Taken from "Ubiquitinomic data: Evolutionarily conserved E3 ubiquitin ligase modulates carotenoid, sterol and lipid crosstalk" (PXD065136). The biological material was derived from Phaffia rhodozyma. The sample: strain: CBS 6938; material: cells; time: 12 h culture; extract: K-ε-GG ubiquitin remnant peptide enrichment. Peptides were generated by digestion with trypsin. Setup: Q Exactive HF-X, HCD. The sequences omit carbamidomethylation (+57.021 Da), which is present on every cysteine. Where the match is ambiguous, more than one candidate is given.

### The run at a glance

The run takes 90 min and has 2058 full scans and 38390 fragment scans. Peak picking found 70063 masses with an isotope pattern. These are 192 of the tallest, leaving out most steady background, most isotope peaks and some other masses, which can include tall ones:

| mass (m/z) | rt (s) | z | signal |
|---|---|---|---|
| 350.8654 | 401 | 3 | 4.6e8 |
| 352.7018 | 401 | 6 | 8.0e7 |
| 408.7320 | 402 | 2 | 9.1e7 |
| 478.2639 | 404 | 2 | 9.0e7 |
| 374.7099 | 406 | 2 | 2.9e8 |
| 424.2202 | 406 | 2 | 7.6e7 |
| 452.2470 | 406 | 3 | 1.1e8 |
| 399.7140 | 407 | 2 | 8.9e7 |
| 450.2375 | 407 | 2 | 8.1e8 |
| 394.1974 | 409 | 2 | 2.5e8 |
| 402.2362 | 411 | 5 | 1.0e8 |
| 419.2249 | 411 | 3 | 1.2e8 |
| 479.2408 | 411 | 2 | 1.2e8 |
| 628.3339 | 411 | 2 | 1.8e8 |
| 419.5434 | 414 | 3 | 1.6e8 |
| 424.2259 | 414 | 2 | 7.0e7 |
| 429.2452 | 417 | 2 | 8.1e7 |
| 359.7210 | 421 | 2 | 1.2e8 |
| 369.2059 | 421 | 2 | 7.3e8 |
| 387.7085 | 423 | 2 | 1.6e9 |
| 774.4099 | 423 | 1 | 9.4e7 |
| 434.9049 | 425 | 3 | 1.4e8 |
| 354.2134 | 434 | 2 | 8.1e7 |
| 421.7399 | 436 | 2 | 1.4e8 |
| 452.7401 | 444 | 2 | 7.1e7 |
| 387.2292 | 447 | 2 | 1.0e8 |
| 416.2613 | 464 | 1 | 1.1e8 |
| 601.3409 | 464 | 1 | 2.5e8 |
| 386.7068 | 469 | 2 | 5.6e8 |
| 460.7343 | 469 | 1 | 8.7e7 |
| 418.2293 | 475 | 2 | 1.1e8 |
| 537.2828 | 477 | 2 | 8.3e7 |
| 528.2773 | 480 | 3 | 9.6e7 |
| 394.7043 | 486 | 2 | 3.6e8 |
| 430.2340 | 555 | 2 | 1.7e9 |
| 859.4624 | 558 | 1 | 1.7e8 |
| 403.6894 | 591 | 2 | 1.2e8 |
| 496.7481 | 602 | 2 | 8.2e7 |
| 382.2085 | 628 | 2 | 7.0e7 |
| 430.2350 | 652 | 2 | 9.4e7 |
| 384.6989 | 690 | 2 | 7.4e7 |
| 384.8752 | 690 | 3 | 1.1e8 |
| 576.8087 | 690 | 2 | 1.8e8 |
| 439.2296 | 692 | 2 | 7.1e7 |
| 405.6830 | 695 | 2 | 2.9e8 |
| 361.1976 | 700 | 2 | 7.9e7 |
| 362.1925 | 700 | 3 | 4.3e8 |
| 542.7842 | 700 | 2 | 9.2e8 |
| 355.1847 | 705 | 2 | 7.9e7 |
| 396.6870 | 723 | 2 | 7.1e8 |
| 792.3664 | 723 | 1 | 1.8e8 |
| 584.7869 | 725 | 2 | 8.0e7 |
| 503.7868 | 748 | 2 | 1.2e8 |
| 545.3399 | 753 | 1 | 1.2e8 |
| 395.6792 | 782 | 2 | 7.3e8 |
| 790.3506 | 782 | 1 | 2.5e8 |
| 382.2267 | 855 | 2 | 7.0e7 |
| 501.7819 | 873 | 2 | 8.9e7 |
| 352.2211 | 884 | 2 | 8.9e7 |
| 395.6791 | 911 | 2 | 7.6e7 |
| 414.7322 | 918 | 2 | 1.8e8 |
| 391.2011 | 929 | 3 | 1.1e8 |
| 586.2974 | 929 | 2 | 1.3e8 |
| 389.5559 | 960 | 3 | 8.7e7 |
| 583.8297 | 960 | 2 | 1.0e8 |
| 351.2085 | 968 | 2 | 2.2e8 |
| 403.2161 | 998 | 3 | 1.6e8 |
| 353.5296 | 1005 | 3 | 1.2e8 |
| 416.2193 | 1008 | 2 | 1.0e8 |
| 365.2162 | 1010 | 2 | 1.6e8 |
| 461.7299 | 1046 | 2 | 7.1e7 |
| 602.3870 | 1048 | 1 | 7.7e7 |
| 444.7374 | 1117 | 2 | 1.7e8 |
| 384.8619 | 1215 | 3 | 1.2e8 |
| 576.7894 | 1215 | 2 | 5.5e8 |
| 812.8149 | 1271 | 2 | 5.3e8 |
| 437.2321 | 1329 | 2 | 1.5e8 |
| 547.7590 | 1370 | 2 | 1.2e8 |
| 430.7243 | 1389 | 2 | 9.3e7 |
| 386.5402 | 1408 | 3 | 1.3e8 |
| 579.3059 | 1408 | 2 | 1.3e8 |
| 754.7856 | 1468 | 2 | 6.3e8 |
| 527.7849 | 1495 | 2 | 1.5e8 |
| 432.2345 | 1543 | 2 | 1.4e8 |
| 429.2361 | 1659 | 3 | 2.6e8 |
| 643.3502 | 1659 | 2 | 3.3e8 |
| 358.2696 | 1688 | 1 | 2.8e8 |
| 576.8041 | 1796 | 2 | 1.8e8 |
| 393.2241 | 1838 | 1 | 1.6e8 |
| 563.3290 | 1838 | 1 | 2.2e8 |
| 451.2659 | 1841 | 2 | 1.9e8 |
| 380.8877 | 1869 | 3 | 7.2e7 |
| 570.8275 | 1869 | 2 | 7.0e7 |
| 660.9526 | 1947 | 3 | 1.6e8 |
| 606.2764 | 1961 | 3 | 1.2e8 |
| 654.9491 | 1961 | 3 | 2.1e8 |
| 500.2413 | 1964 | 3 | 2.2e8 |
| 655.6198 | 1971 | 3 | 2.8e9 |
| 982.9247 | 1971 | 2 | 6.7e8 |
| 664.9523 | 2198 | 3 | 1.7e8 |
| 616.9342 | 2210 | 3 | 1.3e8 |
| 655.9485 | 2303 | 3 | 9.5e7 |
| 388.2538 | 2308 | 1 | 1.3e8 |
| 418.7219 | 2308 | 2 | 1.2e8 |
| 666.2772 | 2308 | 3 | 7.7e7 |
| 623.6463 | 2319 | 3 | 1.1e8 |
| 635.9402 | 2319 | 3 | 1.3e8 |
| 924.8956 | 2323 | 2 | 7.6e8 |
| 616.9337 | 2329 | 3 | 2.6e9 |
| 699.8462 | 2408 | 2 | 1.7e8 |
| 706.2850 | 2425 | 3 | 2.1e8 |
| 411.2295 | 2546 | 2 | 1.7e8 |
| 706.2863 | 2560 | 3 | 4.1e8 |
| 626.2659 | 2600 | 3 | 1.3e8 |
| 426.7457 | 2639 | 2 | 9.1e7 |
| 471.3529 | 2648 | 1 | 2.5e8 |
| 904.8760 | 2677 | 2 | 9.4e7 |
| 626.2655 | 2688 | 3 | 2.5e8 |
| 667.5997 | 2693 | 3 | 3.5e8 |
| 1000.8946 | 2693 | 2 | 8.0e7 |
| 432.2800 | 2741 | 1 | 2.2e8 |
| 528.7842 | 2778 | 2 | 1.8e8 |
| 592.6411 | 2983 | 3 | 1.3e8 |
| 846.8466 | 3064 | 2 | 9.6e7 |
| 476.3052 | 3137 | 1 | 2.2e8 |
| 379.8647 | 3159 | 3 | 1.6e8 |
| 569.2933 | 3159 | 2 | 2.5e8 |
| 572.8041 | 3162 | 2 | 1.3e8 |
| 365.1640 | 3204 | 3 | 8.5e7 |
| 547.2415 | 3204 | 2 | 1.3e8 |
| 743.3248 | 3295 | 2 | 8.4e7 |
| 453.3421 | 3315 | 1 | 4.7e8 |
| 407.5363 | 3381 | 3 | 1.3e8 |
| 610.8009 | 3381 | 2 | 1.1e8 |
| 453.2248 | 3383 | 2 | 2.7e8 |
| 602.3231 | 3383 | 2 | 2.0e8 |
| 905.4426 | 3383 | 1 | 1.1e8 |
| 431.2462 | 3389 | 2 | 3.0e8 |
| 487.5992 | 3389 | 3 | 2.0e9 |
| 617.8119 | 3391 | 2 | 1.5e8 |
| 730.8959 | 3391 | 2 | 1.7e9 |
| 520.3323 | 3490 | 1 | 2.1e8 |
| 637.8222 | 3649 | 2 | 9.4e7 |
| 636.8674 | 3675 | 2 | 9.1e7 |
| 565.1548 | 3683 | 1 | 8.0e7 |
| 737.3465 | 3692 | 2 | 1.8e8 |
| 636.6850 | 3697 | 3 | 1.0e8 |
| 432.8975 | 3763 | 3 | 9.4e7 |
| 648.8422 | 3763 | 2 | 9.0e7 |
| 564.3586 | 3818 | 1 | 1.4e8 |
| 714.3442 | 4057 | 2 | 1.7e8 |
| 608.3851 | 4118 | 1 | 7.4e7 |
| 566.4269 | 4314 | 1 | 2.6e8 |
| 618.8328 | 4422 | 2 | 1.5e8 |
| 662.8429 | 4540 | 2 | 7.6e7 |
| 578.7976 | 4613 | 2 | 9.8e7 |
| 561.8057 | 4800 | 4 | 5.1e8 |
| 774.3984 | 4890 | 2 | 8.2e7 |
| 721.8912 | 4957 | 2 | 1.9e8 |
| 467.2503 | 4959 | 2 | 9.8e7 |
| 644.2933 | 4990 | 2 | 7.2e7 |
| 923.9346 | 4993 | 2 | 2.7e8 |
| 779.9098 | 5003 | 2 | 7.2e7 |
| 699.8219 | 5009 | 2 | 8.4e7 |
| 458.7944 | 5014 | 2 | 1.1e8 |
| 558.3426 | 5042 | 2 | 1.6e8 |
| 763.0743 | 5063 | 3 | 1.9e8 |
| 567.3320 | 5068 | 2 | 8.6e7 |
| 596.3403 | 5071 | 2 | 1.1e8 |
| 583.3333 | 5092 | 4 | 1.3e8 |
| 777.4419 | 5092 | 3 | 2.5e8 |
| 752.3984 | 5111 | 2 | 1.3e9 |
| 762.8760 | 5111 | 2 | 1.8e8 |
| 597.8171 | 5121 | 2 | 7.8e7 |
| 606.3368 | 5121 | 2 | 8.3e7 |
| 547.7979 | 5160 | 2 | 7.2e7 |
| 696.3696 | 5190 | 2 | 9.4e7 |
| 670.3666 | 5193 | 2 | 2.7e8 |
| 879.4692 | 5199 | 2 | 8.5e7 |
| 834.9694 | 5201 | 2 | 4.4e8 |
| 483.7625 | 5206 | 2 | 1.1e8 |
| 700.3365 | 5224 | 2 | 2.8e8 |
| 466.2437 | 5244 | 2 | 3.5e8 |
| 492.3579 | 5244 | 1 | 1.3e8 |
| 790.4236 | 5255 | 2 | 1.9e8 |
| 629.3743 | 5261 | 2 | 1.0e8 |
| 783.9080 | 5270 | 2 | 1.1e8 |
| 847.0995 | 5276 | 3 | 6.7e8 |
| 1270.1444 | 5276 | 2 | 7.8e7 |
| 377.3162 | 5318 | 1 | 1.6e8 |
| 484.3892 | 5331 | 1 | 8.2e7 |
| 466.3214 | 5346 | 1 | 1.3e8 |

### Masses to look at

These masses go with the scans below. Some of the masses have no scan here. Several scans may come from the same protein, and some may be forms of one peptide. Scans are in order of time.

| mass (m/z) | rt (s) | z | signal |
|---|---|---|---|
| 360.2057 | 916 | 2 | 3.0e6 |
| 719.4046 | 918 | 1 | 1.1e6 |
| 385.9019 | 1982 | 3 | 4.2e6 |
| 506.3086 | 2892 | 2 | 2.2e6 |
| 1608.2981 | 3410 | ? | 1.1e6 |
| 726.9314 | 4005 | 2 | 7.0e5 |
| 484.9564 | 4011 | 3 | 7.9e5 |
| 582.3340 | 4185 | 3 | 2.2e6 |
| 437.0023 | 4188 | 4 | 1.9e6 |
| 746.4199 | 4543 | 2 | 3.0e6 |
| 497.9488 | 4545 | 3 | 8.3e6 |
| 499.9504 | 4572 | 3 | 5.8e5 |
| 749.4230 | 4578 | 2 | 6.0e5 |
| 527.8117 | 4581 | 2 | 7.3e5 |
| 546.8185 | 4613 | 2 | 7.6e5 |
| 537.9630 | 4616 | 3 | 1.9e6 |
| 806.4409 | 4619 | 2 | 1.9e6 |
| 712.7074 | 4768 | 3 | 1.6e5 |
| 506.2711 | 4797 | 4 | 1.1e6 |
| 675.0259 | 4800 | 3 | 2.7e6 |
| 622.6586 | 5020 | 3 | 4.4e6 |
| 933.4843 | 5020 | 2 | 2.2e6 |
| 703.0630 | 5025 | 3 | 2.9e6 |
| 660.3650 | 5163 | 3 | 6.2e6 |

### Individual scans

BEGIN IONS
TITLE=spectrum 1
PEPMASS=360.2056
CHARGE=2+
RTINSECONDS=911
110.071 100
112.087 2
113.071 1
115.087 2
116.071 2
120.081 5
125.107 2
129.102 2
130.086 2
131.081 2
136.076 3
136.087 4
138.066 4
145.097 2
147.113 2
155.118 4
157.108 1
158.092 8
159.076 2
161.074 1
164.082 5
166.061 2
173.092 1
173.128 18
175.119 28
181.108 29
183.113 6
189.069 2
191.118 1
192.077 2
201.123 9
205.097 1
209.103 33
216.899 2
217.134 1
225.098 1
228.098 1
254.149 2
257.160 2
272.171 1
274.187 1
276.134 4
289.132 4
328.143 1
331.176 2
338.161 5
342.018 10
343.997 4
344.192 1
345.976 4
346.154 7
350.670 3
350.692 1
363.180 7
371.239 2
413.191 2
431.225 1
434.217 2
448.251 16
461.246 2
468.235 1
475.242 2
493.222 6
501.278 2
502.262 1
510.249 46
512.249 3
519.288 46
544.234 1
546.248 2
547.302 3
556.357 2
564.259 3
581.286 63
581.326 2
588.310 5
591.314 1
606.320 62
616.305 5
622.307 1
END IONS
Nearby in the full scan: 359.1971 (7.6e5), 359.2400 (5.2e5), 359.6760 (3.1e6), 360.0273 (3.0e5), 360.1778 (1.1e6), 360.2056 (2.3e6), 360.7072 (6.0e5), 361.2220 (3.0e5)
Identified fragments: y6 = 606.320 | y5 = 519.288 | y1 = 175.119 | a2 = 173.128 | y4 = 448.251 | b2 = 201.123 | y1-NH3 = 158.092 | b2-H2O = 183.113 | y6-H2O = 588.310 | imm R-NH3 = 112.087 | y5-H2O = 501.278 | b3-H2O = 254.149 | y2-NH3 = 257.160 | y4-NH3 = 431.225 | y3-NH3 = 344.192 | y5-NH3 = 502.262 | y2 = 274.187 | y1-H2O = 157.108
Candidate: LSASSVR (probable, 90%)
Source protein: Ribosomal protein (A0A0F7SE76, Phaffia rhodozyma)

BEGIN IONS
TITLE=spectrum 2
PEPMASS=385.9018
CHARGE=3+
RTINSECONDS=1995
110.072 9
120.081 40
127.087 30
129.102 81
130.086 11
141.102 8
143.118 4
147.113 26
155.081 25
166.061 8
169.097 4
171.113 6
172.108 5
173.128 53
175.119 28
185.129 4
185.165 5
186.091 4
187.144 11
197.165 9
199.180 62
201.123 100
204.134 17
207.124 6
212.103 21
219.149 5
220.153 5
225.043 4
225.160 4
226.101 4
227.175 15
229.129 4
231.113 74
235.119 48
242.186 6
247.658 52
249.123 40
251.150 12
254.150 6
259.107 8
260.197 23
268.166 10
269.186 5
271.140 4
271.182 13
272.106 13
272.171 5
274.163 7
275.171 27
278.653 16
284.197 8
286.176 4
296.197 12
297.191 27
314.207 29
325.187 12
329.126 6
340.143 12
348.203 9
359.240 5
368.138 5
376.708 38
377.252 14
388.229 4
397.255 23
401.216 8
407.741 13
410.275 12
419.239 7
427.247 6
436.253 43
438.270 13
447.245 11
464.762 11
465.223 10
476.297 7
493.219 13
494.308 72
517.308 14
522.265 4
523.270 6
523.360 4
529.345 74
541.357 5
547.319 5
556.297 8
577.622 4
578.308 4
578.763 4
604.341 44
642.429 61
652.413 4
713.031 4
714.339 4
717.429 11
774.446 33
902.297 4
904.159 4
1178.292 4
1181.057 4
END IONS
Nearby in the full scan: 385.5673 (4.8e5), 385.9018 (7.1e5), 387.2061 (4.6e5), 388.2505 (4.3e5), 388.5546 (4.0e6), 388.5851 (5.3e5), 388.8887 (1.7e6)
Identified fragments: y1-H2O = 129.102 | a2 = 199.180 | y5 = 604.341 | y8++ = 436.253 | y7 = 774.446 | y3 = 275.171 | y1 = 147.113 | y2 = 204.134 | b2 = 227.175 | y4 = 517.308 | b5 = 438.270 | a5 = 410.275 | y6 = 717.429 | y1-NH3 = 130.086 | y9++ = 464.762 | b3 = 284.197 | y8-H2O++ = 427.247
Candidate: LLGPGLSK[GG]AGK via the M+1 peak (confident, 99%)
Source protein: Ribosomal protein (A0A0F7SE76, Phaffia rhodozyma)

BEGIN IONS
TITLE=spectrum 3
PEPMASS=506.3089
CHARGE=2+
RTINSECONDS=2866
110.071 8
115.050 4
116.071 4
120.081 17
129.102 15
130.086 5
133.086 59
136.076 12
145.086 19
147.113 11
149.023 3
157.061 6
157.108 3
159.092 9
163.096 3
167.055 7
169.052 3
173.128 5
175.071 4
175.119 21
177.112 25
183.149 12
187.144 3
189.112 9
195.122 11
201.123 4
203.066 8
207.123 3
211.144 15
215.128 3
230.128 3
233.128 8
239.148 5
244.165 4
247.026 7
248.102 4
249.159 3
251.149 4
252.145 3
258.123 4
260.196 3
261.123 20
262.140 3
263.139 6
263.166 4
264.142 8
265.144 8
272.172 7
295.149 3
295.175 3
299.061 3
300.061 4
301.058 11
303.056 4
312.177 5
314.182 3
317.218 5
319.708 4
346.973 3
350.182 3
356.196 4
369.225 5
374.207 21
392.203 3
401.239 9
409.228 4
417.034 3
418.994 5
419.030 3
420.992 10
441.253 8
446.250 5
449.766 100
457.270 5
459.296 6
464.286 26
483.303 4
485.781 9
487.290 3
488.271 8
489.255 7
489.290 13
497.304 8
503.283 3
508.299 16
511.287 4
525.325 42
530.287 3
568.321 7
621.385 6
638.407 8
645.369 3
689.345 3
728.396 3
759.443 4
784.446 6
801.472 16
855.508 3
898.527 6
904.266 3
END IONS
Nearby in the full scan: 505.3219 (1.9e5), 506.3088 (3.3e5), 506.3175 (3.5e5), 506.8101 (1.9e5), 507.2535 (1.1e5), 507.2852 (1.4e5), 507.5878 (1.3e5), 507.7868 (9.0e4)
Identified fragments: y7++ = 449.766 | y4 = 525.325 | b3 = 374.207 | y1 = 175.119 | y6 = 801.472 | y4-NH3 = 508.299 | b2 = 211.144 | imm Y = 136.076 | a2 = 183.149 | y6++ = 401.239 | prec-H2O++ = 497.304 | y5 = 638.407 | y7-NH3++ = 441.253 | y2 = 272.172 | y7 = 898.527 | y5-NH3 = 621.385 | a4 = 459.296 | y6-NH3 = 784.446 | y4++ = 263.166 | y5++ = 319.708 | b3-H2O = 356.196 | y1-H2O = 157.108 | b4 = 487.290
Candidate: LPYIPRPR (confident, 99%)
Source protein: Ribosomal protein (A0A0F7SE76, Phaffia rhodozyma)

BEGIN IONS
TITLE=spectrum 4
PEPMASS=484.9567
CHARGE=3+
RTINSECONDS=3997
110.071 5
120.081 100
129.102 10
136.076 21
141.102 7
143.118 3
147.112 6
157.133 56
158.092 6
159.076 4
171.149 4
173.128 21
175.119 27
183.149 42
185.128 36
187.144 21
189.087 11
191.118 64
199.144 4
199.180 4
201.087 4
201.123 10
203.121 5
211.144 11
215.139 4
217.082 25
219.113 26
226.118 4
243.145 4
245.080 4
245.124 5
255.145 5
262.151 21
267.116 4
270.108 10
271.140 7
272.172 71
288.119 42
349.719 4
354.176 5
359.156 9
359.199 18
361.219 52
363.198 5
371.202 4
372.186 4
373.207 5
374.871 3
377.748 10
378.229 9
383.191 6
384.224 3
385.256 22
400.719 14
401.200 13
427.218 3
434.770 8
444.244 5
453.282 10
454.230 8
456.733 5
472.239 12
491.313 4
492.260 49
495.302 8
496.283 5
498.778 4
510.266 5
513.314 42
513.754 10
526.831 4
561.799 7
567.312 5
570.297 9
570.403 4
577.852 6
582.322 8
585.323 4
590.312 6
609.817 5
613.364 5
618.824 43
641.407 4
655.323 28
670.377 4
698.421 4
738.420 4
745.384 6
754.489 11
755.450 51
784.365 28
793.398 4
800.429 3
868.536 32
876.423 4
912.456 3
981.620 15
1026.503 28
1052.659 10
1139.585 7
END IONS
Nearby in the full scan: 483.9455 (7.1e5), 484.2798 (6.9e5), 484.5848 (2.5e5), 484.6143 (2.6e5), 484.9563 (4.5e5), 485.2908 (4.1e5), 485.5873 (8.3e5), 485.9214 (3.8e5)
Identified fragments: y2 = 272.172 | a2 = 157.133 | y5 = 755.450 | int(ASE) = 288.119 | y4 = 513.314 | b2 = 185.128 | y6 = 868.536 | y1 = 175.119 | y3 = 385.256 | y7 = 981.620 | b4 = 401.200 | b5 = 472.239 | y8 = 1052.659 | int(ASE-H2O) = 270.108 | int(ASEA) = 359.156 | y5++ = 378.229 | y6++ = 434.770 | b5-H2O = 454.230 | y4-H2O = 495.302 | b4-H2O = 383.191 | y1-NH3 = 158.092 | y2-NH3 = 255.145 | a4 = 373.207 | y4-NH3 = 496.283 | a5 = 444.244 | b6-H2O = 567.312 | y7++ = 491.313 | y8++ = 526.831 | y5-NH3 = 738.420 | b6 = 585.323
Candidate: LASEALIK[GG]QIPR (confident, 99%)
Source protein: Ribosomal protein (A0A0F7SE76, Phaffia rhodozyma)

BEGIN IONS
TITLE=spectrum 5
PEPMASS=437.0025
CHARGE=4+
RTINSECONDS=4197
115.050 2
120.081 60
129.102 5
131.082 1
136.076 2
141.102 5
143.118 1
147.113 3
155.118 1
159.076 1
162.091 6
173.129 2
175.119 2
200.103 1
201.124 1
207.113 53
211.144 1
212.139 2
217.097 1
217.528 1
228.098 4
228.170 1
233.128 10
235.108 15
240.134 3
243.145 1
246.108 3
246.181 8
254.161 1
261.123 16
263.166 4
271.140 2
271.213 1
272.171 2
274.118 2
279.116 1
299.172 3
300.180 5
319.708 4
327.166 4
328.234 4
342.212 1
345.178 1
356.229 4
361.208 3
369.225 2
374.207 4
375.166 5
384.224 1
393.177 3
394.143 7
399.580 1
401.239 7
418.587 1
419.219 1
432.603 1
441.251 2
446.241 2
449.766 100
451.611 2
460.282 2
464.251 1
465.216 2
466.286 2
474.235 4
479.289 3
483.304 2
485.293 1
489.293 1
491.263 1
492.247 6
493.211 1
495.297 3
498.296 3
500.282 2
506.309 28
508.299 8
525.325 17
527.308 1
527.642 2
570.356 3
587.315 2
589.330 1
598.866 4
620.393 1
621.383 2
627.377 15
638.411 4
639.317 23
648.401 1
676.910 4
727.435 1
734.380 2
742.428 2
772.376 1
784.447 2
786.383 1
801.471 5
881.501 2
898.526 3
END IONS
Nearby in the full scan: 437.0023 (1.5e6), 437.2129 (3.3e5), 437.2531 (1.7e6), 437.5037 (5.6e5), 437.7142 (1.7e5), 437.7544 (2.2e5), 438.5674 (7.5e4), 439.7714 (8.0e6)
Relative to scan 3, the neutral mass is about 733.38 Da heavier. The peaks in common include that scan's y4, y4++, y5, y5++, y6, y6++, y7 and y7++.
Identified fragments: y7++ = 449.766 | imm F = 120.081 | a2 = 207.113 | y8++ = 506.309 | y4 = 525.325 | int(PY) = 261.123 | b2 = 235.108 | y9++ = 627.377 | int(PY-CO) = 233.128 | y4-NH3 = 508.299 | y6++ = 401.239 | b5 = 492.247 | y7+++ = 300.180 | y6 = 801.471 | b4-H2O = 375.166 | y4++ = 263.166 | y5++ = 319.708 | y10++ = 676.910 | int(LPY) = 374.207 | y5 = 638.411 | b5-H2O = 474.235 | int(K[GG]L) = 356.229 | int(SGT-H2O) = 228.098 | int(K[GG]L-CO) = 328.234 | y7 = 898.526 | int(SGT) = 246.108 | b4 = 393.177 | y7-NH3++ = 441.251 | y5-NH3 = 621.383 | y2 = 272.171 | b6 = 734.380 | int(TV-CO) = 173.129 | b3-H2O = 274.118 | y1 = 175.119 | y10+++ = 451.611 | y6-NH3 = 784.447 | imm Y = 136.076 | y7-NH3 = 881.501 | int(GTVK[GG]) = 500.282 | int(SGTV) = 345.178 | b8-NH3++ = 464.251 | int(GT) = 159.076 | y2-H2O = 254.161 | int(TV) = 201.124 | y11++ = 727.435 | int(LP) = 211.144 | y9+++ = 418.587 | int(VK[GG]) = 342.212 | b2-H2O = 217.097 | y11+++ = 485.293 | int(GT-CO) = 131.082
Candidate: FSGTVK[GG]LPYIPRPR (confident, 99%)
Source protein: Ribosomal protein (A0A0F7SE76, Phaffia rhodozyma)

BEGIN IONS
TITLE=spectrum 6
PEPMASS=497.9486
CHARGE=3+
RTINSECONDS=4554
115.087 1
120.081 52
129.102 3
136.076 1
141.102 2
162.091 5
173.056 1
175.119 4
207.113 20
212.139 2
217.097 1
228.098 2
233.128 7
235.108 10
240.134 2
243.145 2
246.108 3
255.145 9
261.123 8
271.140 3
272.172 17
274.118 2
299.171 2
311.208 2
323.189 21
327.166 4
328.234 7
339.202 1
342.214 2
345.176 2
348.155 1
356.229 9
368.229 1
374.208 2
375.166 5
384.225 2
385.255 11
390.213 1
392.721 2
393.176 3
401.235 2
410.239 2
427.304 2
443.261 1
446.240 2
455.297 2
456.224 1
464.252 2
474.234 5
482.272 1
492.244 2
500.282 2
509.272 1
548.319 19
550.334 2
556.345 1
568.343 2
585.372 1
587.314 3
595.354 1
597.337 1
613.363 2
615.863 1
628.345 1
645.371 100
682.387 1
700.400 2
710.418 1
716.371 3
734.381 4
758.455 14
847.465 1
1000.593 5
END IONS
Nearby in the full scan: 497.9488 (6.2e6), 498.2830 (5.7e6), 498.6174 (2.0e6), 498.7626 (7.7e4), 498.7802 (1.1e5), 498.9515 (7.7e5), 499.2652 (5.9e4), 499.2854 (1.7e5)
Against scan 5, this peptide measures about 253.16 Da lighter. The peaks in common include scan 5's b2, b4, b5, b6, y1 and y2. Moved by the same mass, divided by the ion's charge: scan 5's y5 to 385.255 (y3 here), y6 to 548.319 (y4 here), y7 to 645.371 (y5 here), y7++ to 323.189 (y5++ here), y10++ to 550.334 (y8++ here).
Identified fragments: y5 = 645.371 | imm F = 120.081 | y5++ = 323.189 | a2 = 207.113 | y4 = 548.319 | y2 = 272.172 | y6 = 758.455 | y3 = 385.255 | b2 = 235.108 | int(K[GG]L) = 356.229 | y2-NH3 = 255.145 | int(PY) = 261.123 | int(K[GG]L-CO) = 328.234 | int(PY-CO) = 233.128 | b4-H2O = 375.166 | y7 = 1000.593 | b5-H2O = 474.234 | y1 = 175.119 | b6 = 734.381 | int(SGT) = 246.108 | b4 = 393.176 | b6-H2O = 716.371 | int(VK[GG]L) = 455.297 | int(GTVK[GG]) = 500.282 | int(SGT-H2O) = 228.098 | int(VK[GG]) = 342.214 | int(SGTV) = 345.176 | b5 = 492.244 | int(LPY) = 374.208 | b3-H2O = 274.118 | b8-NH3++ = 464.252 | y8++ = 550.334 | b2-H2O = 217.097 | y3-NH3 = 368.229 | int(TVK[GG]) = 443.261 | b7 = 847.465 | y5-NH3 = 628.345 | imm Y = 136.076 | int(TVK[GG]L) = 556.345
Candidate: FSGTVK[GG]LPYIPR (confident, 99%)
Source protein: Ribosomal protein (A0A0F7SE76, Phaffia rhodozyma)

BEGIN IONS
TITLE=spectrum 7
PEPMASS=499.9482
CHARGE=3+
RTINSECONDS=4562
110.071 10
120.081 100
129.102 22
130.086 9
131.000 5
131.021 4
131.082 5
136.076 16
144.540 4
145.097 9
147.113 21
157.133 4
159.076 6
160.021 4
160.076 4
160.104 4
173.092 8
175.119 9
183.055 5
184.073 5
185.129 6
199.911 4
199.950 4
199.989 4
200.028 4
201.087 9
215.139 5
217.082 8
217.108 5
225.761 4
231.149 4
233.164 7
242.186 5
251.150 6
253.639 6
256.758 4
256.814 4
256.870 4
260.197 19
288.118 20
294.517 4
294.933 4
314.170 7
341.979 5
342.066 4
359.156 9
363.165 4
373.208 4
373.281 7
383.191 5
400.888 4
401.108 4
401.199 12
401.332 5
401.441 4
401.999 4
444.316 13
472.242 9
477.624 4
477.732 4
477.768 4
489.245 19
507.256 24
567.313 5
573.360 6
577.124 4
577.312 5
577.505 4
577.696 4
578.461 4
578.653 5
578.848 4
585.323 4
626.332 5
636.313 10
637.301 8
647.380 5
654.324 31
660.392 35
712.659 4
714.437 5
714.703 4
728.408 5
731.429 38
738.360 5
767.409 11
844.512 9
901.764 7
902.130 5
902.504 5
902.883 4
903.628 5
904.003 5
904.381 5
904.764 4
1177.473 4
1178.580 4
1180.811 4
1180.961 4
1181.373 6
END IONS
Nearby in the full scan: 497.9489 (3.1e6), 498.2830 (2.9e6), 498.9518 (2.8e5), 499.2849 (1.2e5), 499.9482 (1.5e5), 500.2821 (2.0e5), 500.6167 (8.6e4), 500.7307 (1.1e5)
Identified fragments: imm F = 120.081 | y7 = 731.429 | y6 = 660.392 | b5 = 654.324 | b4 = 507.256 | y1-H2O = 129.102 | y1 = 147.113 | int(ASE) = 288.118 | y2 = 260.197 | b4-H2O = 489.245 | imm Y = 136.076 | y4 = 444.316 | b6 = 767.409 | b5-H2O = 636.313 | y8 = 844.512 | int(ASEA) = 359.156 | int(EA) = 201.087 | y1-NH3 = 130.086 | b5-NH3 = 637.301 | int(EA-CO) = 173.092 | int(SE) = 217.082 | y3 = 373.281 | int(EAL) = 314.170 | y5 = 573.360 | int(LA) = 185.129 | int(AS) = 159.076 | int(AS-CO) = 131.082 | a5 = 626.332 | y2-H2O = 242.186 | int(LA-CO) = 157.133 | int(NTF) = 363.165
Candidate: KYNTFLASEALIK (confident, 99%)
Source protein: Ribosomal protein (A0A0F7SE76, Phaffia rhodozyma)

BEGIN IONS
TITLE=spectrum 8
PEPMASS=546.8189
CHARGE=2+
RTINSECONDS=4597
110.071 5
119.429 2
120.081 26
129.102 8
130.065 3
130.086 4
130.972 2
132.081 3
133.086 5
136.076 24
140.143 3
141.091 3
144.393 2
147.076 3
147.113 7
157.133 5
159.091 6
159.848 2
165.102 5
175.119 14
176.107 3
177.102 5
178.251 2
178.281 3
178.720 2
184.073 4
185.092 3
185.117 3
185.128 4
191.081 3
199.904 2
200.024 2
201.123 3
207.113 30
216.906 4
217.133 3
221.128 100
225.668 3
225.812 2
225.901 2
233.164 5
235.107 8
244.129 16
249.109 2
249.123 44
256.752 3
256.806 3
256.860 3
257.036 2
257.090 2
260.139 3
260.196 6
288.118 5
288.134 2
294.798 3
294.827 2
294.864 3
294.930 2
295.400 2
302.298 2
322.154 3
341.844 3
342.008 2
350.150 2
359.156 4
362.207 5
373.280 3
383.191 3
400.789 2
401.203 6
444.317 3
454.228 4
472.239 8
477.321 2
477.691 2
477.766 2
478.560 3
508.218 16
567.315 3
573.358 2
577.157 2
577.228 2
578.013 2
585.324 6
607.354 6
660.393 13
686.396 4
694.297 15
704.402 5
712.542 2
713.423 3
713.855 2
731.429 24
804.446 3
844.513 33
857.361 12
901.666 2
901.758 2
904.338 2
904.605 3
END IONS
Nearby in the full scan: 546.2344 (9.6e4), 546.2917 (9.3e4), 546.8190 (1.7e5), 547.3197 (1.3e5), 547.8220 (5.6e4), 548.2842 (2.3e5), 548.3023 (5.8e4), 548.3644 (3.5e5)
Compared with scan 7, the neutral mass is about 405.20 Da lighter. Recurring here: that scan's y1, y2, y3, y4, y5, y6, y7 and y8. Shifted by that mass: scan 7's b5 to 249.123 (b2 here), b6 to 362.207 (b3 here).
Identified fragments: a2 = 221.128 | b2 = 249.123 | y8 = 844.513 | imm F = 120.081 | y7 = 731.429 | y6 = 660.393 | y1-H2O = 129.102 | y1 = 147.113 | y2 = 260.196 | int(LASE) = 401.203 | b3 = 362.207 | int(ASE) = 288.118 | int(LA-CO) = 157.133 | int(LA) = 185.128 | y1-NH3 = 130.086 | int(ASEA) = 359.156 | y4 = 444.317 | y7-H2O = 713.423 | y3 = 373.280 | y5 = 573.358
Candidate: TFLASEALIK (confident, 99%)
Source protein: Ribosomal protein (A0A0F7SE76, Phaffia rhodozyma)

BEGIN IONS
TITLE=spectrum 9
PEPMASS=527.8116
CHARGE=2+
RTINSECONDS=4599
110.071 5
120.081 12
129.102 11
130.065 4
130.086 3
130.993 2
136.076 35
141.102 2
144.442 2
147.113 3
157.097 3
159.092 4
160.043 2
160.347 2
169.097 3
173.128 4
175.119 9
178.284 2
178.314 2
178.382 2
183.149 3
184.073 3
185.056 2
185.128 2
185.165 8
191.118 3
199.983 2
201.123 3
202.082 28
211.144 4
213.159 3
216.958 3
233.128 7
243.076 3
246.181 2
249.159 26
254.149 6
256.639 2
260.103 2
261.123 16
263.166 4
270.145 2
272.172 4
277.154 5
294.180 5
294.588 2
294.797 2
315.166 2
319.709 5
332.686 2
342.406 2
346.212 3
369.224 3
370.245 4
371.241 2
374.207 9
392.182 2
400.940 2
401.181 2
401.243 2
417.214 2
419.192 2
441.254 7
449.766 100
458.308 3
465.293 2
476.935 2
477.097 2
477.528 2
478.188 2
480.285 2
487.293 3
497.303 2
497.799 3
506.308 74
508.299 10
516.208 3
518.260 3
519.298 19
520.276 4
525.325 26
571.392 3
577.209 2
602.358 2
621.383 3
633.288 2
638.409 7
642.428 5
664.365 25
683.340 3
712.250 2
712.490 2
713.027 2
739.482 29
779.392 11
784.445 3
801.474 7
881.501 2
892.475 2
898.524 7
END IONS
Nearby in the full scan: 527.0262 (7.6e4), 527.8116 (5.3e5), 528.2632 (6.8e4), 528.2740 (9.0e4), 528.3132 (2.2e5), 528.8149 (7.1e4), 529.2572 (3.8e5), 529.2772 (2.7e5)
Against scan 3, this peptide measures about 43.01 Da heavier. Recurring here: that scan's y4, y4++, y5, y5++, y6, y6++, y7 and y7++. Moved by the same mass: scan 3's b2 to 254.149, b3 to 417.214.
Identified fragments: y7++ = 449.766 | imm Y = 136.076 | y4 = 525.325 | prec-NH3++ = 519.298 | a1 = 129.102 | y4-NH3 = 508.299 | y1 = 175.119 | int(PYI) = 374.207 | y7 = 898.524 | y7-NH3++ = 441.254 | y5 = 638.409 | y6 = 801.474 | b2 = 254.149 | y5++ = 319.709 | y2 = 272.172 | y4++ = 263.166 | y5-NH3 = 621.383 | y6-NH3 = 784.445 | b1 = 157.097 | y6++ = 401.243 | b3 = 417.214 | y7-NH3 = 881.501
Candidate: [Carbamyl]-LPYIPRPR (probable, 90%)
Source protein: Ribosomal protein (A0A0F7SE76, Phaffia rhodozyma)

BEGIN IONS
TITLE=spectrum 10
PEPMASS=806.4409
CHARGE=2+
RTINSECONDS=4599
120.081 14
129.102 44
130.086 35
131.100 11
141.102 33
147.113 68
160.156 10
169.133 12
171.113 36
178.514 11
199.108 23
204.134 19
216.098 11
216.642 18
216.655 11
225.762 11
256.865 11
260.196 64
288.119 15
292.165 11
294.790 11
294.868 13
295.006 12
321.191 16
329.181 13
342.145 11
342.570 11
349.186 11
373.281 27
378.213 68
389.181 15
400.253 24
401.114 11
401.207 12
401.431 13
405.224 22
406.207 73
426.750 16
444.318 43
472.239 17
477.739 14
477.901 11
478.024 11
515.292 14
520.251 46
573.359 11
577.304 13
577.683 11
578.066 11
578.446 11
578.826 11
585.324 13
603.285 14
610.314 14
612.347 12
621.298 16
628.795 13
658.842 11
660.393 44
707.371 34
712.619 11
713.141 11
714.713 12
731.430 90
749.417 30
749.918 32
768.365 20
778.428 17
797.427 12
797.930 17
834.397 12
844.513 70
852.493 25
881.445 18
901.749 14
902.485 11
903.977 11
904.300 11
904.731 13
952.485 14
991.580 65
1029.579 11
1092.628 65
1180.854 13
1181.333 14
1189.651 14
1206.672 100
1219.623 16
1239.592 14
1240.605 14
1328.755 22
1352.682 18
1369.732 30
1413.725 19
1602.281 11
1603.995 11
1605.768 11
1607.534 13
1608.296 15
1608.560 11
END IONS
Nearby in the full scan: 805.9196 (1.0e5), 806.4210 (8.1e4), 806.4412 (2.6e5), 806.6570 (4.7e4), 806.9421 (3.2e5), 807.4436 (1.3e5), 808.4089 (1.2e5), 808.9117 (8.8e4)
Compared with scan 7, the neutral mass is about 114.04 Da heavier. Recurring here: that scan's y1, y2, y3, y4, y5, y6, y7 and y8. Moved by the same mass: scan 7's b4 to 621.298, b5 to 768.365, b6 to 881.445.
Identified fragments: y11 = 1206.672 | y7 = 731.430 | b2 = 406.207 | y8 = 844.513 | y1 = 147.113 | a2 = 378.213 | y9 = 991.580 | y10 = 1092.628 | y2 = 260.196 | b3 = 520.251 | y1-H2O = 129.102 | y6 = 660.393 | y4 = 444.318 | y1-NH3 = 130.086 | y12 = 1369.732 | y3 = 373.281 | b5 = 768.365 | b6 = 881.445 | b11 = 1352.682 | prec-NH3++ = 797.930 | b4 = 621.298 | int(ASE) = 288.119 | b2-NH3 = 389.181 | b4-H2O = 603.285 | imm F = 120.081 | b10 isotope = 1240.605 | b10 = 1239.592 | b7 = 952.485 | y11-NH3 = 1189.651 | prec-H2O++ = 797.427 | int(NT) = 216.098 | y5 = 573.359
Candidate: K[GG]YNTFLASEALIK (confident, 99%)
Source protein: Ribosomal protein (A0A0F7SE76, Phaffia rhodozyma)

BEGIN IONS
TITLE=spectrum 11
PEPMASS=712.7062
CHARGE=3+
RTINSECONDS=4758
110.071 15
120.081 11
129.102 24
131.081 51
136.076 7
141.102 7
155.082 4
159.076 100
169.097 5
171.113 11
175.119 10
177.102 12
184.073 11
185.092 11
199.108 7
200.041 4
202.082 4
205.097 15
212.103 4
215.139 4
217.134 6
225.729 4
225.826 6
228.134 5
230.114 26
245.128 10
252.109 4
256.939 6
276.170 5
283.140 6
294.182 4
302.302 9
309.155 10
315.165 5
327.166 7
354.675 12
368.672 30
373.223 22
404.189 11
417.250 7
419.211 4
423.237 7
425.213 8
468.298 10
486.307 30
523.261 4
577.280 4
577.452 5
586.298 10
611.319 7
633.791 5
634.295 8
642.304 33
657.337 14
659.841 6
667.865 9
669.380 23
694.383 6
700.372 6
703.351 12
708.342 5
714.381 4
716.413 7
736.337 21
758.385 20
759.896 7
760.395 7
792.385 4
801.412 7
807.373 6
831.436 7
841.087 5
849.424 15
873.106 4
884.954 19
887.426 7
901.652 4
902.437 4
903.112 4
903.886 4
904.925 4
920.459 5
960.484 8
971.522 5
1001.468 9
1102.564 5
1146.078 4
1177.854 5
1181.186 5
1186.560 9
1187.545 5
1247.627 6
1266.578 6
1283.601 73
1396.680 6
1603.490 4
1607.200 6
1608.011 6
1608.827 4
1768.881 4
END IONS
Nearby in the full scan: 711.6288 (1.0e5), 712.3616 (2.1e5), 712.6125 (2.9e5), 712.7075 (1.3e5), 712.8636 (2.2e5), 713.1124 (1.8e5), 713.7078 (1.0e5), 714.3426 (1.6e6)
Identified fragments: none
Candidate: no reliable match

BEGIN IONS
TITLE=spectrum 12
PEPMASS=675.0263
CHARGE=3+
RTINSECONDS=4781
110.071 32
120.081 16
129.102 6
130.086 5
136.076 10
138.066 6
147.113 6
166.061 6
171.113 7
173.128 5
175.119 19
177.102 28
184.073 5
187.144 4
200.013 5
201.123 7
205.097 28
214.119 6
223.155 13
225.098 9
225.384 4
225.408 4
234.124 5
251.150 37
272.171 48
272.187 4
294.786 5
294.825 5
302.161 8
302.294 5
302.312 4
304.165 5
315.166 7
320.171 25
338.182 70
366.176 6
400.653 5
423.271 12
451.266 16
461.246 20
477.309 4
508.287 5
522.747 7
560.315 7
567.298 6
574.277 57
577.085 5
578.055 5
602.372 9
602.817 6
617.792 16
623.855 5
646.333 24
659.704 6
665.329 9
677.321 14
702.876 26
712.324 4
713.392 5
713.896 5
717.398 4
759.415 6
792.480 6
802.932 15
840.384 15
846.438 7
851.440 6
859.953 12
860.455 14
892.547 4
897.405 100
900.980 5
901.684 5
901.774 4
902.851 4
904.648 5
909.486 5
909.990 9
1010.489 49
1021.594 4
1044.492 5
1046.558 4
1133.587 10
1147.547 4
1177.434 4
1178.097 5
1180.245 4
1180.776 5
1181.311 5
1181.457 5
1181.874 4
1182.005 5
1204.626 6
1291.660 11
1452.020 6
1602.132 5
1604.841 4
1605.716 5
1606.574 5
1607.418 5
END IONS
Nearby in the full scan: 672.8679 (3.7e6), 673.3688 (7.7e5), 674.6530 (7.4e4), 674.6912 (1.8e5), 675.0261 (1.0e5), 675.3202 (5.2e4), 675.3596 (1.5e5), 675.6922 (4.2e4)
Identified fragments: b2 = 205.097 | a2 = 177.102 | y12++ = 702.876 | y11++ = 646.333 | y1 = 175.119 | imm F = 120.081 | y14++ = 802.932 | y15++ isotope = 860.455 | y15++ = 859.953 | y11 = 1291.660 | y9 = 1133.587 | y16++ isotope = 909.990 | y4 = 602.372 | int(NSL) = 315.166 | y6 = 846.438 | y10++ = 602.817 | y13++ = 759.415 | y10 = 1204.626 | y9++ = 567.298 | b3 = 304.165 | y16++ = 909.486 | b7-H2O = 713.392 | y16-NH3++ = 900.980 | y8 = 1046.558 | y5 = 717.398
Candidate: GFVNSLLSASSLEDGK[GG]KR via the M+1 peak (possible, 60%); alternatively GFVNSLLSASSLEDGKK[GG]R via the M+1 peak (possible, 40%)
Source protein: Ribosomal protein (A0A0F7SE76, Phaffia rhodozyma)

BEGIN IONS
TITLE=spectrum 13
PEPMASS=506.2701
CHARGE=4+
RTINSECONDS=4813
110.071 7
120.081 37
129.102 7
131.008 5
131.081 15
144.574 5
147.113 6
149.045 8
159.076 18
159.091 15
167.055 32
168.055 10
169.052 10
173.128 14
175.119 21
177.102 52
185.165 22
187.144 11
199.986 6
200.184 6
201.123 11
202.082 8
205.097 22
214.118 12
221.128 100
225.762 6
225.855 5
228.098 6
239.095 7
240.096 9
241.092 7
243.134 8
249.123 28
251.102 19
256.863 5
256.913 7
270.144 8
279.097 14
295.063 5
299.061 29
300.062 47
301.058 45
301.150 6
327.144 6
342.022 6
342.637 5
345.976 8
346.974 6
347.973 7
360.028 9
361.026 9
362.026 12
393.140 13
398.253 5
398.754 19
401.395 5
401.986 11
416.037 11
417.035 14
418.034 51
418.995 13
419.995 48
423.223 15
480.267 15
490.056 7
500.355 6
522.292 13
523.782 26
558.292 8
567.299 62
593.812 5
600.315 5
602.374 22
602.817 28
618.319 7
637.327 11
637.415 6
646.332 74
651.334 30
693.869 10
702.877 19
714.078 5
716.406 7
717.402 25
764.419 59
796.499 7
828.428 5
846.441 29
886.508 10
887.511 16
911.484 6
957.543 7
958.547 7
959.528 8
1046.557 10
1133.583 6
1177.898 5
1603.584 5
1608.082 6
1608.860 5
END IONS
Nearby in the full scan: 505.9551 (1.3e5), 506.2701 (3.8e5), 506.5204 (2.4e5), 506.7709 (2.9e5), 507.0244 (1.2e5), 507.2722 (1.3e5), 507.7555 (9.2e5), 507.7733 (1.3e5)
Identified fragments: y11++ = 646.332 | y9++ = 567.299 | a2 = 177.102 | imm F = 120.081 | y6 = 846.441 | y10++ = 602.817 | y8++ = 523.782 | y5 = 717.402 | b2 = 205.097 | y4 = 602.374 | y1 = 175.119 | y12++ = 702.877 | y7++ = 480.267 | y11-H2O++ = 637.327 | y12-H2O++ = 693.869 | y8 = 1046.557 | y9-H2O++ = 558.292 | y7 = 959.528 | b6 = 618.319 | y9 = 1133.583 | int(VNS) = 301.150 | b6-H2O = 600.315 | y6-H2O = 828.428 | y10-H2O++ = 593.812
Candidate: GFVNSLLSASSLEDGKK[GG]R (possible, 60%); alternatively GFVNSLLSASSLEDGK[GG]KR (possible, 40%)
Source protein: Ribosomal protein (A0A0F7SE76, Phaffia rhodozyma)

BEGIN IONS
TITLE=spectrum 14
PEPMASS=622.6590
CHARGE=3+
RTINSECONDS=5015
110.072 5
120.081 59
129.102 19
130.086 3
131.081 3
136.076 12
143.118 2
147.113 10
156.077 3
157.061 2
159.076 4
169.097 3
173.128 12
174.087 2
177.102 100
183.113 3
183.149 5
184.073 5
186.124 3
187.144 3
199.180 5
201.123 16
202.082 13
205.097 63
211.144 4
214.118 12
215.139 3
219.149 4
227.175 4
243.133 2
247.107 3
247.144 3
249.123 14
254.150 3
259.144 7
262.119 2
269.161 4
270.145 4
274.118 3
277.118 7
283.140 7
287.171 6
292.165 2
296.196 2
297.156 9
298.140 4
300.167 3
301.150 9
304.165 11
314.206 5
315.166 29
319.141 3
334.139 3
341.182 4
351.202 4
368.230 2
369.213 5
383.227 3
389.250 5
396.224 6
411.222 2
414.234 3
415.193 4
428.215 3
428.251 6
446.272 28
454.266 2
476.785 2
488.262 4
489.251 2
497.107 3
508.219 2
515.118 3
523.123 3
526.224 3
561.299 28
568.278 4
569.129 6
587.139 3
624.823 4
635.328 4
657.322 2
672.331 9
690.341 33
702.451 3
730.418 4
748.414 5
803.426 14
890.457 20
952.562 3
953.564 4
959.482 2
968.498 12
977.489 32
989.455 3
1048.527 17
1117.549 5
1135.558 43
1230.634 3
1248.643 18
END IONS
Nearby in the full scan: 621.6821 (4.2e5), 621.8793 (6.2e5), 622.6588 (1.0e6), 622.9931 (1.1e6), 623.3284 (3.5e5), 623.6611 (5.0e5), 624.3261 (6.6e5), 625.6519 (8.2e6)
Identified fragments: a2 = 177.102 | b2 = 205.097 | imm F = 120.081 | y10 = 1135.558 | y5 = 690.341 | y8 = 977.489 | int(NSL) = 315.166 | y3 = 446.272 | y4 = 561.299 | y7 = 890.457 | y1-H2O = 129.102 | y11 = 1248.643 | y9 = 1048.527 | int(SL) = 201.123 | y6 = 803.426 | int(NS) = 202.082 | int(VN) = 214.118 | int(SL-CO) = 173.128 | b3 = 304.165 | y1 = 147.113 | int(VNS) = 301.150 | y5-H2O = 672.331 | int(NSL-H2O) = 297.156 | int(VNS-H2O) = 283.140 | int(NSLL) = 428.251 | int(NS-H2O) = 184.073 | y10-H2O = 1117.549 | y2 = 389.250 | int(SLL) = 314.206 | int(LL-CO) = 199.180 | y11++ = 624.823 | int(DGK[GG]) = 415.193 | int(LL) = 227.175 | y10++ = 568.278 | int(SA) = 159.076 | int(FV-CO) = 219.149 | int(SL-H2O) = 183.113 | int(VNSL) = 414.234 | y1-NH3 = 130.086 | int(LE-CO) = 215.139 | int(SA-CO) = 131.081 | y11-H2O = 1230.634 | int(FV) = 247.144 | int(VN-CO) = 186.124 | int(GK[GG]) = 300.167 | int(NS-CO) = 174.087 | int(SLL-H2O) = 296.196 | int(LE) = 243.133 | y8++ = 489.251 | b10-NH3 = 959.482
Candidate: GFVNSLLSASSLEDGK[GG]K (confident, 99%)
Source protein: Ribosomal protein (A0A0F7SE76, Phaffia rhodozyma)

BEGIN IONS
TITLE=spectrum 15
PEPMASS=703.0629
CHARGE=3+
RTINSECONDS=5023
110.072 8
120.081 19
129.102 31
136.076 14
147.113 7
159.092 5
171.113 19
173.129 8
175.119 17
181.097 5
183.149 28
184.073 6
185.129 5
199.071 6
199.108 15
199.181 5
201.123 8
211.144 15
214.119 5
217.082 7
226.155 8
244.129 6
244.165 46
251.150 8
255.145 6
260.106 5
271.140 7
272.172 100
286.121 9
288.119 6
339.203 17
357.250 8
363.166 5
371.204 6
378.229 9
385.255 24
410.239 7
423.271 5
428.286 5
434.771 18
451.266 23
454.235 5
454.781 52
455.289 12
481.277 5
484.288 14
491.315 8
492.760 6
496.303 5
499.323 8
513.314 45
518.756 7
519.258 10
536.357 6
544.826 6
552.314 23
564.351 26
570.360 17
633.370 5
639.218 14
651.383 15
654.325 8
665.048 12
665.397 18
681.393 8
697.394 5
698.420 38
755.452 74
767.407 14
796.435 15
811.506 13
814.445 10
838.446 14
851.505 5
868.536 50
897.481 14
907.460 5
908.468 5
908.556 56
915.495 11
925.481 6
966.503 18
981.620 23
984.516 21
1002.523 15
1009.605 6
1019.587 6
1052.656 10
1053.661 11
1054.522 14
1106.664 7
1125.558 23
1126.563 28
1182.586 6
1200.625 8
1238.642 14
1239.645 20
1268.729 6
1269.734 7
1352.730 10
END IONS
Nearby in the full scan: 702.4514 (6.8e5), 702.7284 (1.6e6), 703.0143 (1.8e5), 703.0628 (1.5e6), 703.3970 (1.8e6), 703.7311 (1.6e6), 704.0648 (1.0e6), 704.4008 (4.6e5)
Identified fragments: y2 = 272.172 | y5 = 755.452 | y6 = 868.536 | y4 = 513.314 | b10 isotope = 1126.563 | y3 = 385.255 | y7 = 981.620 | b10 = 1125.558 | b11 isotope = 1239.645 | imm F = 120.081 | y6++ = 434.771 | y1 = 175.119 | int(QIP) = 339.203 | b7 = 838.446 | imm Y = 136.076 | int(IK[GG]Q) = 484.288 | b6 = 767.407 | b9 = 1054.522 | a8 = 897.481 | b11 = 1238.642 | y8 isotope = 1053.661 | b9-H2O++ isotope = 519.258 | y8 = 1052.656 | y5++ = 378.229 | b5 = 654.325 | y7++ = 491.315 | b9-H2O++ = 518.756 | y10 isotope = 1269.734 | int(ASE) = 288.119 | y2-NH3 = 255.145 | b8 = 925.481 | y10 = 1268.729 | b8-H2O++ = 454.235 | y6-NH3 = 851.505 | b8-H2O isotope = 908.468 | int(NTF) = 363.166 | b8-H2O = 907.460
Candidate: KYNTFLASEALIK[GG]QIPR via the M+1 peak (confident, 99%)
Source protein: Ribosomal protein (A0A0F7SE76, Phaffia rhodozyma)

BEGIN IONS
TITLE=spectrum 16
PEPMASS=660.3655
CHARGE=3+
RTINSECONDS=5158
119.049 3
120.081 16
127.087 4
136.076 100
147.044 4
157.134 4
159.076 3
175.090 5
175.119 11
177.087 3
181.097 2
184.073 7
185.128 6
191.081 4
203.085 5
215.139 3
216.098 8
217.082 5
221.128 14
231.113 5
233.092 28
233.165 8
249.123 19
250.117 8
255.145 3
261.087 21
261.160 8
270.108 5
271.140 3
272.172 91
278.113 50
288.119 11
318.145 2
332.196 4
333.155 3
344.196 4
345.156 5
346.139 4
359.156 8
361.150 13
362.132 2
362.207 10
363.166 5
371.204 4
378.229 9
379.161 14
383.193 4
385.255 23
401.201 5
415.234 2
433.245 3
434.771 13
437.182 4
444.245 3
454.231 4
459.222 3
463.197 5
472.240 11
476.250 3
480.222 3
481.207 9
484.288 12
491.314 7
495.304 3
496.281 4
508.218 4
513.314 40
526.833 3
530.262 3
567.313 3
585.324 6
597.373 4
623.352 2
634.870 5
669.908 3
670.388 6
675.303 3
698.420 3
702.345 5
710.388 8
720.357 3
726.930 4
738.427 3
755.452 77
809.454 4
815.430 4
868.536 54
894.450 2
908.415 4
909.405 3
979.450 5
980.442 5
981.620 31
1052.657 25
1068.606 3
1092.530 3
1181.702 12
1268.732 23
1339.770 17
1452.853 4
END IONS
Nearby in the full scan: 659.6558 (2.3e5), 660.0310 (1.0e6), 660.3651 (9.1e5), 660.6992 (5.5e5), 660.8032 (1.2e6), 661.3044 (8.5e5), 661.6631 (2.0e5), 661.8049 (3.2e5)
Identified fragments: imm Y = 136.076 | y2 = 272.172 | y5 = 755.452 | y6 = 868.536 | b2 = 278.113 | y4 = 513.314 | y7 = 981.620 | y8 = 1052.657 | y3 = 385.255 | y10 = 1268.732 | b2-NH3 = 261.087 | int(TF) = 249.123 | y11 = 1339.770 | imm F = 120.081 | b3 = 379.161 | int(TF-CO) = 221.128 | y6++ = 434.771 | b3-H2O = 361.150 | y9 = 1181.702 | int(IK[GG]Q) = 484.288 | int(ASE) = 288.119 | y1 = 175.119 | int(TFL) = 362.207 | y5++ = 378.229 | a2 = 250.117 | int(ASEA) = 359.156 | int(NT) = 216.098 | int(FL) = 261.160 | int(FL-CO) = 233.165 | y7++ = 491.314 | y11++ = 670.388 | int(LA) = 185.128 | int(NTF) = 363.166 | int(NTF-H2O) = 345.156 | b9-NH3 = 980.442 | y10++ = 634.870 | b9-H2O = 979.450 | int(LASE) = 401.201 | int(SE) = 217.082 | int(ASE-H2O) = 270.108 | int(TF-H2O) = 231.113 | y12 = 1452.853 | int(LA-CO) = 157.134 | int(K[GG]Q) = 371.204 | y12++ = 726.930 | int(FLA) = 332.196 | int(TFL-H2O) = 344.196 | int(LIK[GG]Q) = 597.373 | b4-H2O = 508.218 | b8-H2O = 908.415 | y5-NH3 = 738.427 | y4-H2O = 495.304 | y8++ = 526.833 | int(AS) = 159.076 | y2-NH3 = 255.145 | int(TFLA) = 433.245 | int(NTFL) = 476.250 | b10-H2O = 1092.530 | b8-NH3 = 909.405 | b3-NH3 = 362.132
Candidate: YNTFLASEALIK[GG]QIPR via the M+1 peak (confident, 99%)
Source protein: Ribosomal protein (A0A0F7SE76, Phaffia rhodozyma)

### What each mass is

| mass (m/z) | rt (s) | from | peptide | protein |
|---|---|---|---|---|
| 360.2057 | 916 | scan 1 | LSASSVR | Ribosomal protein (A0A0F7SE76) |
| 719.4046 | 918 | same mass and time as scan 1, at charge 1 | LSASSVR | Ribosomal protein (A0A0F7SE76) |
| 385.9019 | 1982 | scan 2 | LLGPGLSK[GG]AGK via the M+1 peak | Ribosomal protein (A0A0F7SE76) |
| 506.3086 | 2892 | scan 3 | LPYIPRPR | Ribosomal protein (A0A0F7SE76) |
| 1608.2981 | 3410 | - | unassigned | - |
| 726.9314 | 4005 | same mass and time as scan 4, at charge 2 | LASEALIK[GG]QIPR | Ribosomal protein (A0A0F7SE76) |
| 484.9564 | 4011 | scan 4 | LASEALIK[GG]QIPR | Ribosomal protein (A0A0F7SE76) |
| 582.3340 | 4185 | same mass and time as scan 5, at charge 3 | FSGTVK[GG]LPYIPRPR | Ribosomal protein (A0A0F7SE76) |
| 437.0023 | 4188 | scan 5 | FSGTVK[GG]LPYIPRPR | Ribosomal protein (A0A0F7SE76) |
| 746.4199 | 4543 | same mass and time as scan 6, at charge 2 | FSGTVK[GG]LPYIPR | Ribosomal protein (A0A0F7SE76) |
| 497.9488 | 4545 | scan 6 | FSGTVK[GG]LPYIPR | Ribosomal protein (A0A0F7SE76) |
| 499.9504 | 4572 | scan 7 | KYNTFLASEALIK | Ribosomal protein (A0A0F7SE76) |
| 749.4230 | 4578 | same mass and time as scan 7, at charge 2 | KYNTFLASEALIK | Ribosomal protein (A0A0F7SE76) |
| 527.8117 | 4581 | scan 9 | [Carbamyl]-LPYIPRPR | Ribosomal protein (A0A0F7SE76) |
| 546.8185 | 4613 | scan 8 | TFLASEALIK | Ribosomal protein (A0A0F7SE76) |
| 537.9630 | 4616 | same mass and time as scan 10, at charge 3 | K[GG]YNTFLASEALIK | Ribosomal protein (A0A0F7SE76) |
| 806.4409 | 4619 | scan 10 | K[GG]YNTFLASEALIK | Ribosomal protein (A0A0F7SE76) |
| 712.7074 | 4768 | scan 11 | unassigned | - |
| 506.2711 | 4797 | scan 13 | GFVNSLLSASSLEDGKK[GG]R (site uncertain) | Ribosomal protein (A0A0F7SE76) |
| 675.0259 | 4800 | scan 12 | GFVNSLLSASSLEDGK[GG]KR via the M+1 peak (site uncertain) | Ribosomal protein (A0A0F7SE76) |
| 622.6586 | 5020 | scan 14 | GFVNSLLSASSLEDGK[GG]K | Ribosomal protein (A0A0F7SE76) |
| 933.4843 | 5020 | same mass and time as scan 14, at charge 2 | GFVNSLLSASSLEDGK[GG]K | Ribosomal protein (A0A0F7SE76) |
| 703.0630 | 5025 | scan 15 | KYNTFLASEALIK[GG]QIPR via the M+1 peak | Ribosomal protein (A0A0F7SE76) |
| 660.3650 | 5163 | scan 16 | YNTFLASEALIK[GG]QIPR via the M+1 peak | Ribosomal protein (A0A0F7SE76) |

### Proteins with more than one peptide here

- Scans 1, 2, 3, 4, 5, 6, 7, 8, 9, 10, 12, 13, 14, 15 and 16: 12 peptides of Ribosomal protein (A0A0F7SE76, Phaffia rhodozyma). These scans cover residues 4-28, 51-64 and 108-135 of its 219 residues.